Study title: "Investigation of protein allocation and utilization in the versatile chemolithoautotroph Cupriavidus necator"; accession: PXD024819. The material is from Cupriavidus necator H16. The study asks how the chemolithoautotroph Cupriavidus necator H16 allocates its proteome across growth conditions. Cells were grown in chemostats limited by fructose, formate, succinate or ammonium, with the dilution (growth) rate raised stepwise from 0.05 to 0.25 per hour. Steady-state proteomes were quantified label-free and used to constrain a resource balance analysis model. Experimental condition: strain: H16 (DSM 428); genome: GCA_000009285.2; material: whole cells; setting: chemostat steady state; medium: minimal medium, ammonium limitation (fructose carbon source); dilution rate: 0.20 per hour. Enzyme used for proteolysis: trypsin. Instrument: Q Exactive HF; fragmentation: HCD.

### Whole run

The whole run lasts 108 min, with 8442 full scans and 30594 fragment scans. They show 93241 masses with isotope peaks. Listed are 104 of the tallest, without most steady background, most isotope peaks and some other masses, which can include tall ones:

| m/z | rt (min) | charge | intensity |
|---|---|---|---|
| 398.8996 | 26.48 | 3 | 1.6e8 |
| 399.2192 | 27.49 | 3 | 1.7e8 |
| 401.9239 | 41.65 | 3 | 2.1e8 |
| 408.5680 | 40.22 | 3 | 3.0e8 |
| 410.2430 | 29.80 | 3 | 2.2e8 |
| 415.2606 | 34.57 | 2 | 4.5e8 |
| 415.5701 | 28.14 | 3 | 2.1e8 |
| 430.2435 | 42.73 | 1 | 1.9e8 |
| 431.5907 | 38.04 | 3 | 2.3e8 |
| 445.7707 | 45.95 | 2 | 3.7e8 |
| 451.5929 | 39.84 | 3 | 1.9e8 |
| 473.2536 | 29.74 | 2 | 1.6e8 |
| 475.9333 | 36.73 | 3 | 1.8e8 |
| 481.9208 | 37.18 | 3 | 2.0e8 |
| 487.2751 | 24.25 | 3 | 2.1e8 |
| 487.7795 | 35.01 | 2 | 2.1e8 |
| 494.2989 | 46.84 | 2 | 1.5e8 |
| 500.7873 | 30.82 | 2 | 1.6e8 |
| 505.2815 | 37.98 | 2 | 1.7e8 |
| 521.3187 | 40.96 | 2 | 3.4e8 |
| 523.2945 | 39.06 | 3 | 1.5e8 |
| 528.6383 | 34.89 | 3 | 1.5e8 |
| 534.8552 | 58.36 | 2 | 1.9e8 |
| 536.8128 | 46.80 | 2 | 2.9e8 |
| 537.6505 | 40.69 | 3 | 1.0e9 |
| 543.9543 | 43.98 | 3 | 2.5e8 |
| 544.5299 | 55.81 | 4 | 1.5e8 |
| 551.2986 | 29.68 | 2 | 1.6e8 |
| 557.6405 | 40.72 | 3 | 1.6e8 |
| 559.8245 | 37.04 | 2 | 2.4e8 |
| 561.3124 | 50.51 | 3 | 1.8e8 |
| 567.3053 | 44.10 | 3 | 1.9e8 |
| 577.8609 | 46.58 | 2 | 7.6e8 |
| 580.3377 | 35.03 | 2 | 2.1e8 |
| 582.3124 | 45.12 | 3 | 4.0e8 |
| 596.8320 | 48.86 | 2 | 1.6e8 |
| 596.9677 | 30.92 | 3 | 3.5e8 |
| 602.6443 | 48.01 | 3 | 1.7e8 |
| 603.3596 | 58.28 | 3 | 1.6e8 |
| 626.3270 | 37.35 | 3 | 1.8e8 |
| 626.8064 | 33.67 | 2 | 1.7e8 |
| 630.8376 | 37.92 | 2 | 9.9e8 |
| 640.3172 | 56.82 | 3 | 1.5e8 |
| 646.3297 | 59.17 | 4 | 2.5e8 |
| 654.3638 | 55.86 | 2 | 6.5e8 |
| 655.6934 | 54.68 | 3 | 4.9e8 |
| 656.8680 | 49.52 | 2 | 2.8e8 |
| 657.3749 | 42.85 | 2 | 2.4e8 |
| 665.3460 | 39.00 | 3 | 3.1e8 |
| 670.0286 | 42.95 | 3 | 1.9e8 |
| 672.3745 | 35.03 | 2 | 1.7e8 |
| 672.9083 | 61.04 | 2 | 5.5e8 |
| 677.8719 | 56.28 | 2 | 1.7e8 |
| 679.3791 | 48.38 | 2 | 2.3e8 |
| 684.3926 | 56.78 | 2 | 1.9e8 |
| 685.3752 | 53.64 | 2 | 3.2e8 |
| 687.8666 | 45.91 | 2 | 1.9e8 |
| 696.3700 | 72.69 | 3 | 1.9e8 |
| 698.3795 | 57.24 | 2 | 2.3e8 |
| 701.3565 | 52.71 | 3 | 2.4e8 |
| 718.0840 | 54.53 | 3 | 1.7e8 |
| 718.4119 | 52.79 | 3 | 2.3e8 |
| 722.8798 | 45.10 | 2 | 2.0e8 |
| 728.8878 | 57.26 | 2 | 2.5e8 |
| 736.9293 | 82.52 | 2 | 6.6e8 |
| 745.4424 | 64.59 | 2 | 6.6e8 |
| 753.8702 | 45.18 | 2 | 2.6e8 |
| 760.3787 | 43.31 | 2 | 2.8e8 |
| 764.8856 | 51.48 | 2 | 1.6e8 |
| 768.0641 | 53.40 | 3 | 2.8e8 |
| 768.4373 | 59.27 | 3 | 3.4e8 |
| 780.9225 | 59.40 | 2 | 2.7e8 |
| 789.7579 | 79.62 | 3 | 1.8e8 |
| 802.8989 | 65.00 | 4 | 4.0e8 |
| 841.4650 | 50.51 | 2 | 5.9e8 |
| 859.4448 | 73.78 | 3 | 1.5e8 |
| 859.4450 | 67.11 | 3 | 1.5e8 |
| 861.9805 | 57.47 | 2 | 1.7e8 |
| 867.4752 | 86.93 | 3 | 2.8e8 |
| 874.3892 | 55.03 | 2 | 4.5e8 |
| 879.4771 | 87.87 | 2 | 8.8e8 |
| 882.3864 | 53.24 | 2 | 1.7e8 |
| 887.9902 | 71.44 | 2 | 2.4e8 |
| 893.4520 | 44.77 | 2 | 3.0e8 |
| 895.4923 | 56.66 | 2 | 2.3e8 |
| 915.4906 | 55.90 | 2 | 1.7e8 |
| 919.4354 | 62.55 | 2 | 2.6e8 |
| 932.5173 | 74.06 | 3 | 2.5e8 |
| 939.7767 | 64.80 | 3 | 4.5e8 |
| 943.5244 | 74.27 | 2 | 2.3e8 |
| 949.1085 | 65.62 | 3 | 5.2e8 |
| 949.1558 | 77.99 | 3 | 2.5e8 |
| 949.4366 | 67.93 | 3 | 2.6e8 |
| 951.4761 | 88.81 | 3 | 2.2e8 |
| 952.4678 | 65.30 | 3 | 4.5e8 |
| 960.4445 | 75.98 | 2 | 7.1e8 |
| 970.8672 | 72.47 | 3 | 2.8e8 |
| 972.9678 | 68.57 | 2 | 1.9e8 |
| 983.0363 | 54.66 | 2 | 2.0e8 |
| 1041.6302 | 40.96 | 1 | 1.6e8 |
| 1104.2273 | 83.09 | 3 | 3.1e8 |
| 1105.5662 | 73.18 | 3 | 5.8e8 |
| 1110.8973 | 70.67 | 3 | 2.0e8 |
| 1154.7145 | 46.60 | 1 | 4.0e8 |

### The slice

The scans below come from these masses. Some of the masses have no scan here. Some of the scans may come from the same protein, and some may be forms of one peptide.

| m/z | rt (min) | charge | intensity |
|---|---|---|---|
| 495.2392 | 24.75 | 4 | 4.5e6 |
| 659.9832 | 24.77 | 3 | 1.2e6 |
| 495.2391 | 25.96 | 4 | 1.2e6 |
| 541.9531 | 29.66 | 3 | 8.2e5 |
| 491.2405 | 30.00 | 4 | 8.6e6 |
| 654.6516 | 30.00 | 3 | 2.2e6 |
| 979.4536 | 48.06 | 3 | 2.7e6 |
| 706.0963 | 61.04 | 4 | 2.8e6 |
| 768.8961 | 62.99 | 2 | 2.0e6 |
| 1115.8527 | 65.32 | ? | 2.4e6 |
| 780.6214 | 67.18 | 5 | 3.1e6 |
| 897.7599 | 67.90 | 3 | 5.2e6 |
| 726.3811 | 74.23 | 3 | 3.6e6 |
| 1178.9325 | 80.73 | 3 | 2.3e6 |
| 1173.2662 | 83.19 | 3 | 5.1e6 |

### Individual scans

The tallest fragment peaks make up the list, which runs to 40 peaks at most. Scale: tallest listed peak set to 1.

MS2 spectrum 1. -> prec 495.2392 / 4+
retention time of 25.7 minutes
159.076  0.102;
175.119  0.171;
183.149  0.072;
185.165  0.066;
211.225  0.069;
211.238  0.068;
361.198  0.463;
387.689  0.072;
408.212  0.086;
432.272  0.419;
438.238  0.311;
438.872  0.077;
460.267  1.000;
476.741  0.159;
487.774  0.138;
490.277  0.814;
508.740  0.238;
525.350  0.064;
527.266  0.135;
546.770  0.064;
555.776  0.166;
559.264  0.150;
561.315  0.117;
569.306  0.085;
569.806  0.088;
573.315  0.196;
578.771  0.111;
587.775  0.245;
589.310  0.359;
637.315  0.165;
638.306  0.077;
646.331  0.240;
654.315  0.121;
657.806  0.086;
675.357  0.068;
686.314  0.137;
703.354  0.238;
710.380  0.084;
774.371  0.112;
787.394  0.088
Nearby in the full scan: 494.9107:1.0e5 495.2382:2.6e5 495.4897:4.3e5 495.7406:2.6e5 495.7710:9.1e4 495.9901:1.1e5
First choice: RFGVEGGTGTGGQHM[Oxidation]PFAR
Confidence: very high
Runners-up: none in contention
Fragment matches:
  159.076 internal GT
  175.119 y1+
  361.198 b3+
  387.689 y6++
  432.272 a4+
  460.267 b4+
  476.741 y9-CH4SO++
  490.277 y4+
  508.740 y9++
  527.266 y10-CH4SO++
  555.776 y11-CH4SO++
  559.264 y10++
  561.315 a5+
  573.315 y5-CH4SO+
  578.771 y11-H2O++
  587.775 y11++
  589.310 b5+
  637.315 y5+
  646.331 b6+
  657.806 y13-H2O++
  675.357 a7+
  703.354 b7+
  774.371 y6+

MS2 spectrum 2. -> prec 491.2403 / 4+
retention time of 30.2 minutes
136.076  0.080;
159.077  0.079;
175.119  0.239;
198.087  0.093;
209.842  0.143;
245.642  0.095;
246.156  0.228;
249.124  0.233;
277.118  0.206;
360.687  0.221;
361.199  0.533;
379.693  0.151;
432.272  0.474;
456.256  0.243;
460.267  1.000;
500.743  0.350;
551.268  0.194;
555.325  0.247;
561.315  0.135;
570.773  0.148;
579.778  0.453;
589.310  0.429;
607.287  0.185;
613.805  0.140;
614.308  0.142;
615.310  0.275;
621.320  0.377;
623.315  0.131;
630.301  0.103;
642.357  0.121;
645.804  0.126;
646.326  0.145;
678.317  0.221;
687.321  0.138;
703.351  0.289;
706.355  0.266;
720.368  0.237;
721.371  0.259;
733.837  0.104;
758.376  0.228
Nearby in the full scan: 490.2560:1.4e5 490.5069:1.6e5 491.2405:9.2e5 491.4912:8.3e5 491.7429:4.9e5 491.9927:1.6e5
Against scan 1, the neutral mass is about 16.00 Da lighter. Shared peaks include that scan's b3+, b4+, b5+, b6+, b7+ and y1+. Shifted by that mass, divided by the ion's charge: that scan's y5+ to 621.320, y6+ to 758.376, y6++ to 379.693, y9++ to 500.743, y10++ to 551.268.
First choice: RFGVEGGTGTGGQHMPFAR
Confidence: very high
Runners-up: none in contention
Fragment matches:
  159.077 internal GT
  175.119 y1+
  245.642 y4++
  246.156 y2+
  361.199 b3+
  379.693 y6++
  432.272 a4+
  460.267 b4+
  500.743 y9++
  551.268 y10++
  561.315 a5+
  570.773 y11-H2O++
  579.778 y11++
  589.310 b5+
  621.320 y5+
  630.301 y12++
  646.326 b6+
  678.317 y14-H2O++
  687.321 y14++
  703.351 b7+
  758.376 y6+

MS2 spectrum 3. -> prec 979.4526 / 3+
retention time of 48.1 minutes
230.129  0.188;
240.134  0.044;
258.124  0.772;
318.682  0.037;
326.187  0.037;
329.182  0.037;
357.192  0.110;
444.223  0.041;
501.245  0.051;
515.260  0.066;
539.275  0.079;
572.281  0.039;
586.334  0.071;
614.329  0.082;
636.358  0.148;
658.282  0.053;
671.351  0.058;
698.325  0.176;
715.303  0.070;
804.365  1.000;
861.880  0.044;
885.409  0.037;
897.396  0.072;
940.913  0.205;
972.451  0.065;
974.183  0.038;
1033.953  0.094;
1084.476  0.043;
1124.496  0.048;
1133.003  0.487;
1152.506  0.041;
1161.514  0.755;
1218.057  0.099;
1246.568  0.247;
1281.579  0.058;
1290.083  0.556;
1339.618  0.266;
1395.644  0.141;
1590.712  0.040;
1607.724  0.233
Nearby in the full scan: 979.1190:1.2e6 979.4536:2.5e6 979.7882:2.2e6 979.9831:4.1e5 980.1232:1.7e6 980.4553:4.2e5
First choice: AWVSGLGPTWSADPDSC[Carbamidomethyl]APASADASFRR selected as M+1
Confidence: very high
Runners-up: none in contention
Fragment matches:
  230.129 a2+
  240.134 internal APA
  258.124 b2+
  318.682 y5++
  357.192 b3+
  444.223 b4+
  501.245 b5+
  539.275 y10++
  586.334 a6+
  614.329 b6+
  636.358 y5+
  658.282 internal PTWSAD
  671.351 b7+
  698.325 y13++
  804.365 y15++
  861.880 y16++
  897.396 y17++
  940.913 y18++
  1033.953 y19++
  1084.476 y20++
  1124.496 y21-NH3++
  1133.003 y21++
  1152.506 y22-H2O++
  1161.514 y22++
  1218.057 y23++
  1246.568 y24++
  1281.579 y25-NH3++
  1290.083 y25++
  1339.618 y26++
  1395.644 y13+
  1607.724 y15+

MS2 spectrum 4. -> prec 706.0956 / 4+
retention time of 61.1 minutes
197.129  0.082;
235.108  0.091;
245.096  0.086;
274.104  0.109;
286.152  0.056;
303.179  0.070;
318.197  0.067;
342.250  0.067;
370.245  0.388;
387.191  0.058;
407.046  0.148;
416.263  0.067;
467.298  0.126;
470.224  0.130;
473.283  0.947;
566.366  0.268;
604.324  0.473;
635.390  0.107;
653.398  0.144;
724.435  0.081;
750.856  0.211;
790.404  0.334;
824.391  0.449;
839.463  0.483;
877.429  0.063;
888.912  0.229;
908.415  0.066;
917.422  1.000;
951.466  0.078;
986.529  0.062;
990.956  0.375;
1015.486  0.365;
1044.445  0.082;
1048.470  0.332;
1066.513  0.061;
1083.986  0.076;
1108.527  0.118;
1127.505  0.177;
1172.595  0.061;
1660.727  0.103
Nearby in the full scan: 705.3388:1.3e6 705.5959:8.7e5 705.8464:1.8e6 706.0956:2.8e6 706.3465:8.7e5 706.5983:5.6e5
First choice: KAGLPVSADFGEFYRDFEWMGLQR selected as M+2
Confidence: very high
Runners-up: none in contention
Fragment matches:
  197.129 internal PV
  274.104 internal SAD
  286.152 y2-NH3+
  303.179 y2+
  318.197 b7-H2O++
  342.250 a4+
  370.245 b4+
  387.191 y6-NH3++
  416.263 y3+
  467.298 b5+
  470.224 internal PVSAD
  473.283 y4+
  566.366 b6+
  604.324 y5+
  635.390 b7-H2O+
  653.398 b7+
  724.435 b8+
  750.856 y11++
  790.404 y6+
  824.391 y12++
  839.463 b9+
  877.429 b16++
  888.912 y13++
  908.415 y14-H2O++
  917.422 y14++
  986.529 b10+
  990.956 y15++
  1015.486 b18++
  1048.470 y16++
  1066.513 y8+
  1083.986 y17++
  1108.527 b19++
  1127.505 y18++
  1172.595 b12+

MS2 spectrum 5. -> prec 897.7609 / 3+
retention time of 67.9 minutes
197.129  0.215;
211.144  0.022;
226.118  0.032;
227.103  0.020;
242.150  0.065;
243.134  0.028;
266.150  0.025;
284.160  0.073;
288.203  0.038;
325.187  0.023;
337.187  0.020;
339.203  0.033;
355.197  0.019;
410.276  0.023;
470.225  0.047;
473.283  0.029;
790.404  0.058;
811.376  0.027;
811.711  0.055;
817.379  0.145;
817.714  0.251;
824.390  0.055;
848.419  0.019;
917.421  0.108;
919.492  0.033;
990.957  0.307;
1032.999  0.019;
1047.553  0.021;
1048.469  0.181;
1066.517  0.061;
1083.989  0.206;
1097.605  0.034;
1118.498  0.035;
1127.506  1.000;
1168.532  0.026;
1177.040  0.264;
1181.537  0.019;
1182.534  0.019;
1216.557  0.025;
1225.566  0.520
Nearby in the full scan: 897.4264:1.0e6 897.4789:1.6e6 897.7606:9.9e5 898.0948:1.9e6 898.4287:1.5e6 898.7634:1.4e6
First choice: AGLPVSADFGEFYRDFEWMGLQR
Confidence: very high
Runners-up: none in contention
Fragment matches:
  197.129 internal PV
  211.144 internal LP
  242.150 b3+
  266.150 internal PVS-H2O
  284.160 internal PVS
  339.203 b4+
  355.197 internal PVSA
  470.225 internal PVSAD
  473.283 y4+
  790.404 y6+
  817.379 y20+++
  817.714 y20+++ M+1
  824.390 y12++
  917.421 y14++
  990.957 y15++
  1048.469 y16++
  1066.517 y8+
  1083.989 y17++
  1118.498 y18-H2O++
  1127.506 y18++
  1168.532 y19-NH3++
  1177.040 y19++
  1181.537 y9+
  1182.534 y9+ M+1
  1216.557 y20-H2O++
  1225.566 y20++

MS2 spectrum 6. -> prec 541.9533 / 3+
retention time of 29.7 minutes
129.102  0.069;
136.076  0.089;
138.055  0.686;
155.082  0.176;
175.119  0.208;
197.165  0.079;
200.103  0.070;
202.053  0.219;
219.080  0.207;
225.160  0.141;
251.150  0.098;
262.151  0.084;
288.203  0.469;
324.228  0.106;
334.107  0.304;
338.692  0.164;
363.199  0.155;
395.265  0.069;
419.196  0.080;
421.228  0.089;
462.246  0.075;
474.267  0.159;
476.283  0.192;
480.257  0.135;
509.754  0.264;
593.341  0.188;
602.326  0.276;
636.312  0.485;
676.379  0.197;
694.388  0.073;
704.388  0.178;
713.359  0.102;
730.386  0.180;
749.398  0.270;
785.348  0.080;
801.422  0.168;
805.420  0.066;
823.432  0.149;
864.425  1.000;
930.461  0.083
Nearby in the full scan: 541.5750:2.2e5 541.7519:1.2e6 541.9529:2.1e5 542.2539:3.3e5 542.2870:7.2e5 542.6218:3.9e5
First choice: HLGATLTEAQQADLR
Confidence: very high
Runners-up: none in contention
Fragment matches:
  175.119 y1+
  251.150 b2+
  288.203 y2+
  338.692 b7-H2O++
  462.246 b5-H2O+
  474.267 y4+
  480.257 b5+
  593.341 b6+
  602.326 y5+
  676.379 b7-H2O+
  694.388 b7+
  713.359 y6-NH3+
  730.386 y6+
  801.422 y7+
  805.420 b8-H2O+
  823.432 b8+
  930.461 y8+
Further peaks fit a co-eluting peptide: AM[Oxidation]DLC[Carbamidomethyl]LTSR (2+, m/z 541.75): b2+ 219.080, y2+ 262.151, b3+ 334.107, y3+ 363.199, y4+ 476.283, y5+ 636.312, y6+ 749.398, y7+ 864.425

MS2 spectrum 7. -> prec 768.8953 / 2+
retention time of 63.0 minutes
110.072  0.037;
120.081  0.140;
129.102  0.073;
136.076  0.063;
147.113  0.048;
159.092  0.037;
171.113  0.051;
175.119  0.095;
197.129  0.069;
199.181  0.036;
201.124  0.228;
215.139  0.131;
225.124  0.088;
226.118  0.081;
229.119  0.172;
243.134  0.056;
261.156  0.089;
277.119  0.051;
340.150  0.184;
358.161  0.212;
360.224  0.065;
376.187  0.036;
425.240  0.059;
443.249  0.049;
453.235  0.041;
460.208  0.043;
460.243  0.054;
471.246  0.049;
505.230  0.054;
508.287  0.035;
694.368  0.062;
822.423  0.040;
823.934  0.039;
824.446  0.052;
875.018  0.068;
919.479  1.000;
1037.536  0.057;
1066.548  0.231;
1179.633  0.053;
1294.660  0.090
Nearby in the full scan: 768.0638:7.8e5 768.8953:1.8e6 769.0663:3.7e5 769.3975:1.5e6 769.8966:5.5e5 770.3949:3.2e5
First choice: ELDLFPQWYVAR
Confidence: very high
Runners-up: none in contention
Fragment matches:
  120.081 immonium F
  136.076 immonium Y
  159.092 immonium W
  171.113 internal VA
  175.119 y1+
  201.124 internal LD-CO
  215.139 a2+
  225.124 b2-H2O+
  226.118 internal PQ
  229.119 internal LD
  243.134 b2+
  340.150 b3-H2O+
  358.161 b3+
  376.187 internal DLF
  443.249 a4+
  453.235 b4-H2O+
  460.243 y7++
  471.246 b4+
  508.287 y4+
  694.368 y5+
  822.423 y6+
  919.479 y7+
  1066.548 y8+
  1179.633 y9+
  1294.660 y10+

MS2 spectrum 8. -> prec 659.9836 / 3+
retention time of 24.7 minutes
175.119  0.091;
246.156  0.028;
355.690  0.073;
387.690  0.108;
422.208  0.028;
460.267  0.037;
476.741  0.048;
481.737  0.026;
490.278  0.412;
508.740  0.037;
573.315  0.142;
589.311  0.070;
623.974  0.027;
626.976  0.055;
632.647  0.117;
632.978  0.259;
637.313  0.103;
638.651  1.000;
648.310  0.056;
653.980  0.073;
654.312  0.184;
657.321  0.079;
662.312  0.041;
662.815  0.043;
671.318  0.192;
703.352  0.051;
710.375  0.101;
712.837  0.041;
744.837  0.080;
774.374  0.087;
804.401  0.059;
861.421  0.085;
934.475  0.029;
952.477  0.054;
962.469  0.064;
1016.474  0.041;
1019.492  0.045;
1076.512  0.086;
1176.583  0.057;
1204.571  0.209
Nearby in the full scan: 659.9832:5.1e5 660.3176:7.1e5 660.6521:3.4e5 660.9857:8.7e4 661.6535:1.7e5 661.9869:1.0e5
The same neutral mass as scan 1, at another charge. Shared peaks include that scan's b5+, b7+, y1+, y4+, y5+, y6+, y6++ and y9++.
First choice: RFGVEGGTGTGGQHM[Oxidation]PFAR
Confidence: very high
Runners-up: none in contention
Fragment matches:
  175.119 y1+
  246.156 y2+
  355.690 y6-CH4SO++
  387.690 y6++
  422.208 b9-H2O++
  460.267 b4+
  476.741 y9-CH4SO++
  481.737 b10++
  490.278 y4+
  508.740 y9++
  573.315 y5-CH4SO+
  589.311 b5+
  637.313 y5+
  638.651 prec-CH4SO+++
  653.980 prec-H2O+++
  654.312 prec-NH3+++
  662.312 b14-H2O++
  662.815 b14-H2O++ M+1
  671.318 b14++
  703.352 b7+
  710.375 y6-CH4SO+
  744.837 b15++
  774.374 y6+
  804.401 b8+
  861.421 b9+
  934.475 a10+
  952.477 y9-CH4SO+
  962.469 b10+
  1016.474 y9+
  1019.492 b11+
  1076.512 b12+
  1176.583 a13+
  1204.571 b13+

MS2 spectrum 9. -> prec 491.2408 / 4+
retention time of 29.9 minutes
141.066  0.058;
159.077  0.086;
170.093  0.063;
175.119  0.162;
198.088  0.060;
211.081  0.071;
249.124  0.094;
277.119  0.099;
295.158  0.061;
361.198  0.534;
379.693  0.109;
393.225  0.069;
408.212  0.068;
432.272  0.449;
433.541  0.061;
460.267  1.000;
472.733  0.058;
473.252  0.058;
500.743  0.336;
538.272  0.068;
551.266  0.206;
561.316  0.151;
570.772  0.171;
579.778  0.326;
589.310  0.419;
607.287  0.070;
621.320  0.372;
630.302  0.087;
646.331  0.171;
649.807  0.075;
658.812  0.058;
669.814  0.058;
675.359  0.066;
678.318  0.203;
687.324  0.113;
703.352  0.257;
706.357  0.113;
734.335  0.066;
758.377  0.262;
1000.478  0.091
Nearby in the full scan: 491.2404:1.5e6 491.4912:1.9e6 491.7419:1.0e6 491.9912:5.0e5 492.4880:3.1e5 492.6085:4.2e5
The same precursor as scan 2 and at about the same time. The peaks in common include scan 2's y5+, y6+, y6++, y9++, y10++, y11++, y12++ and y14++.
First choice: RFGVEGGTGTGGQHMPFAR
Confidence: very high
Runners-up: none in contention
Fragment matches:
  141.066 internal GT-H2O
  159.077 internal GT
  175.119 y1+
  295.158 b5++
  361.198 b3+
  379.693 y6++
  393.225 y3+
  432.272 a4+
  460.267 b4+
  472.733 b10-H2O++
  473.252 y4-NH3+
  500.743 y9++
  551.266 y10++
  561.316 a5+
  570.772 y11-H2O++
  579.778 y11++
  589.310 b5+
  621.320 y5+
  630.302 y12++
  646.331 b6+
  649.807 y13-H2O++
  658.812 y13++
  675.359 a7+
  678.318 y14-H2O++
  687.324 y14++
  703.352 b7+
  758.377 y6+
  1000.478 y9+

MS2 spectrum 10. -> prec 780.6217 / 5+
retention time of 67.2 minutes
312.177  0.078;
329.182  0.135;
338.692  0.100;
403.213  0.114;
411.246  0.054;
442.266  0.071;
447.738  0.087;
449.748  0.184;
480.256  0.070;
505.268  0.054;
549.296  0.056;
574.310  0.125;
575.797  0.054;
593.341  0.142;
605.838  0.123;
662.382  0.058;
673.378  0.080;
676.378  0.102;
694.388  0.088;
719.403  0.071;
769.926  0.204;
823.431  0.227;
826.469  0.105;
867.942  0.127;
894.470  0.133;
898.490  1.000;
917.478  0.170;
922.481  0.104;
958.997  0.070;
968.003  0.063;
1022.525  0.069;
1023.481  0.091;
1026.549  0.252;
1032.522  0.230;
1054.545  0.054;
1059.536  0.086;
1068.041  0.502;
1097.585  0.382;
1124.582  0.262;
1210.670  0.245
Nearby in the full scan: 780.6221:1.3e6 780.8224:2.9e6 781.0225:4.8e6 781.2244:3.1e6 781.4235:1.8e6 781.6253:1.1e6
Against scan 6, the neutral mass is about 2275.23 Da heavier. Shared peaks include scan 6's b5+, b6+, b7+ and b8+.
First choice: HLGATLTEAQQADLREVTEALLTNILAQPQVYVHR
Confidence: very high
Runners-up: none in contention
Fragment matches:
  312.177 y2+
  329.182 internal LTN
  338.692 b7-H2O++
  403.213 b8-H2O++
  411.246 y3+
  442.266 internal LLTN
  447.738 b9++
  449.748 y7++
  480.256 b5+
  505.268 y8-NH3++
  549.296 y9++
  574.310 y4+
  575.797 b11++
  593.341 b6+
  605.838 y10++
  662.382 y11++
  673.378 y5+
  676.378 b7-H2O+
  694.388 b7+
  719.403 y12++
  769.926 y13++
  823.431 b8+
  826.469 y14++
  867.942 b16++
  894.470 b9+
  898.490 y7+
  917.478 b17++
  958.997 b18-H2O++
  968.003 b18++
  1022.525 b10+
  1026.549 y8+
  1032.522 b19++
  1059.536 b20-NH3++
  1068.041 b20++
  1097.585 y9+
  1124.582 b21++
  1210.670 y10+

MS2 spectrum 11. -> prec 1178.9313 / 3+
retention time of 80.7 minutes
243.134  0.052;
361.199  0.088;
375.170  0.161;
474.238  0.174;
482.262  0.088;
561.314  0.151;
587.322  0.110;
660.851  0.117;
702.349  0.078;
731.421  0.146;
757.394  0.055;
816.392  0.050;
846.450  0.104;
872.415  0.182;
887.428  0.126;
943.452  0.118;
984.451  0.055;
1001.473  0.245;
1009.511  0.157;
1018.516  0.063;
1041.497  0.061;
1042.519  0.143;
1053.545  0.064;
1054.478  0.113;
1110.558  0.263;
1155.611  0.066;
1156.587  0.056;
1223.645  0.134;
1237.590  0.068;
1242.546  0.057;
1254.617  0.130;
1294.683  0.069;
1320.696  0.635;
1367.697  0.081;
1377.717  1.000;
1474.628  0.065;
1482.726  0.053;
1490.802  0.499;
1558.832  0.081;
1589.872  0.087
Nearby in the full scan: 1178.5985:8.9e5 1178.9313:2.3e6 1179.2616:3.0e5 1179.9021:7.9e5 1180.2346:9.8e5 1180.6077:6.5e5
First choice: NLM[Oxidation]VLDGGANPGVLDFQDAVIGPITYDAVSLWR selected as M+2
Confidence: very high
Runners-up: none in contention
Fragment matches:
  361.199 y2+
  375.170 b3+
  474.238 b4+
  482.262 internal PGVLD
  561.314 y4+
  587.322 b5+
  660.851 y11++
  702.349 b6+
  731.421 y6+
  816.392 b8+
  846.450 y7+
  887.428 b9+
  984.451 b10-NH3+
  1001.473 b10+
  1009.511 y8+
  1053.545 y30+++
  1110.558 y9+
  1223.645 y10+
  1237.590 b13-NH3+
  1254.617 b13+
  1320.696 y11+
  1367.697 b14+
  1377.717 y12+
  1482.726 b15+
  1490.802 y13+
  1589.872 y14+

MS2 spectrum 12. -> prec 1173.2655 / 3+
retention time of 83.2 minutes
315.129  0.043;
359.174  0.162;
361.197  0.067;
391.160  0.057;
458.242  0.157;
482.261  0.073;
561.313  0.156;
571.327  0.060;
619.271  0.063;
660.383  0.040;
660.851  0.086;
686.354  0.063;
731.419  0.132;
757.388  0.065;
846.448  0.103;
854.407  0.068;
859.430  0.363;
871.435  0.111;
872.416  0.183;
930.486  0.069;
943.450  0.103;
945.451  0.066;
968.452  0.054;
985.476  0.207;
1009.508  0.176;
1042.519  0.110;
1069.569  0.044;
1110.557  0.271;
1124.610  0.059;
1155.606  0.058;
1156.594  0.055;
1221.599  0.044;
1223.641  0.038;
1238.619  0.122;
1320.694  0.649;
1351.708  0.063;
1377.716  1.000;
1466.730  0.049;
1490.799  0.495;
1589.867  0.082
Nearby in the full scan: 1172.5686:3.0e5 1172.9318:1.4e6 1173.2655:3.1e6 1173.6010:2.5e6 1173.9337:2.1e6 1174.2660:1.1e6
First choice: NLMVLDGGANPGVLDFQDAVIGPITYDAVSLWR selected as M+1
Confidence: very high
Runners-up: none in contention
Fragment matches:
  315.129 internal QDA
  359.174 b3+
  361.197 y2+
  391.160 internal DFQ
  458.242 b4+
  482.261 internal PGVLD
  561.313 y4+
  571.327 b5+
  660.383 y5+
  660.851 y11++
  686.354 b6+
  731.419 y6+
  846.448 y7+
  854.407 b9-NH3+
  871.435 b9+
  968.452 b10-NH3+
  985.476 b10+
  1009.508 y8+
  1110.557 y9+
  1221.599 b13-NH3+
  1223.641 y10+
  1238.619 b13+
  1320.694 y11+
  1351.708 b14+
  1377.716 y12+
  1466.730 b15+
  1490.799 y13+
  1589.867 y14+

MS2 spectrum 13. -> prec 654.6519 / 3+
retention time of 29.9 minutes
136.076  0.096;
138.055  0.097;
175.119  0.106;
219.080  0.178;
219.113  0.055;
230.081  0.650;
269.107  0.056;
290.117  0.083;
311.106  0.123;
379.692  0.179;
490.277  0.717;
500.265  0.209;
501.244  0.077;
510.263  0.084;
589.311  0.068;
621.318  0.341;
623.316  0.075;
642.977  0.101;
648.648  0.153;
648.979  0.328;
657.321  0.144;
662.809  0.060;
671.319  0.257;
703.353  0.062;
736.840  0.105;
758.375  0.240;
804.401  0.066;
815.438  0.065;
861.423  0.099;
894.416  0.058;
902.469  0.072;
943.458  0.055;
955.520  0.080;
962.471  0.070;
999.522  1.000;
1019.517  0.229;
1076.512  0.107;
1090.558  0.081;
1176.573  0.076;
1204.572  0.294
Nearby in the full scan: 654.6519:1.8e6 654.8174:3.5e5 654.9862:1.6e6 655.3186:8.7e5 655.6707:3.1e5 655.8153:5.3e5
The same neutral mass as scan 9, in a different charge state and at about the same time. The peaks in common include scan 9's b5+, b7+, y1+, y5+, y6+ and y6++.
First choice: RFGVEGGTGTGGQHMPFAR
Confidence: very high
Runners-up: none in contention
Fragment matches:
  175.119 y1+
  219.113 internal FA
  269.107 internal HM
  379.692 y6++
  490.277 y4+
  501.244 b11-H2O++
  589.311 b5+
  621.318 y5+
  648.648 prec-H2O+++
  648.979 prec-NH3+++
  662.809 b14-NH3++
  671.319 b14++
  703.353 b7+
  736.840 b15++
  758.375 y6+
  804.401 b8+
  861.423 b9+
  894.416 b18++
  943.458 y8+
  962.471 b10+
  1076.512 b12+
  1176.573 a13+
  1204.572 b13+

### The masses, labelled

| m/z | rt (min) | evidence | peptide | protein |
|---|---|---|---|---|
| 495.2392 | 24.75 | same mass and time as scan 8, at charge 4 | RFGVEGGTGTGGQHM[Oxidation]PFAR | Endoribonuclease (Q0K1X6) |
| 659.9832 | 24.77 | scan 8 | RFGVEGGTGTGGQHM[Oxidation]PFAR | Endoribonuclease (Q0K1X6) |
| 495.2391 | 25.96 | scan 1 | RFGVEGGTGTGGQHM[Oxidation]PFAR | Endoribonuclease (Q0K1X6) |
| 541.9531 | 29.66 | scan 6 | HLGATLTEAQQADLR | Aminoglycoside phosphotransferase (Q0KEB1) |
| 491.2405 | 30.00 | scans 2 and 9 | RFGVEGGTGTGGQHMPFAR | Endoribonuclease (Q0K1X6) |
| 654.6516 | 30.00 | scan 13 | RFGVEGGTGTGGQHMPFAR | Endoribonuclease (Q0K1X6) |
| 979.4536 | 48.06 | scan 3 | AWVSGLGPTWSADPDSC[Carbamidomethyl]APASADASFRR selected as M+1 | Aminoglycoside phosphotransferase (Q0KEB1) |
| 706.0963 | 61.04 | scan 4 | KAGLPVSADFGEFYRDFEWMGLQR selected as M+2 | Aminoglycoside phosphotransferase (Q0KEB1) |
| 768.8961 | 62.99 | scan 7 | ELDLFPQWYVAR | Aminoglycoside phosphotransferase (Q0KEB1) |
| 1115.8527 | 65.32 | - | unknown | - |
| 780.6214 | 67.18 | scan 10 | HLGATLTEAQQADLREVTEALLTNILAQPQVYVHR | Aminoglycoside phosphotransferase (Q0KEB1) |
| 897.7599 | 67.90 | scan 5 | AGLPVSADFGEFYRDFEWMGLQR | Aminoglycoside phosphotransferase (Q0KEB1) |
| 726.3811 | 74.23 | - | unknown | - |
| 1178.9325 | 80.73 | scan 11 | NLM[Oxidation]VLDGGANPGVLDFQDAVIGPITYDAVSLWR selected as M+2 | Aminoglycoside phosphotransferase (Q0KEB1) |
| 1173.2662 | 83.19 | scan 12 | NLMVLDGGANPGVLDFQDAVIGPITYDAVSLWR selected as M+1 | Aminoglycoside phosphotransferase (Q0KEB1) |

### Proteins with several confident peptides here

- Scans 3, 4, 5, 6, 7, 10, 11 and 12: 7 peptides of Aminoglycoside phosphotransferase (H16_A0510, Q0KEB1). These scans cover residues 15-42, 151-197, 203-235 and 259-282 of its 344 residues.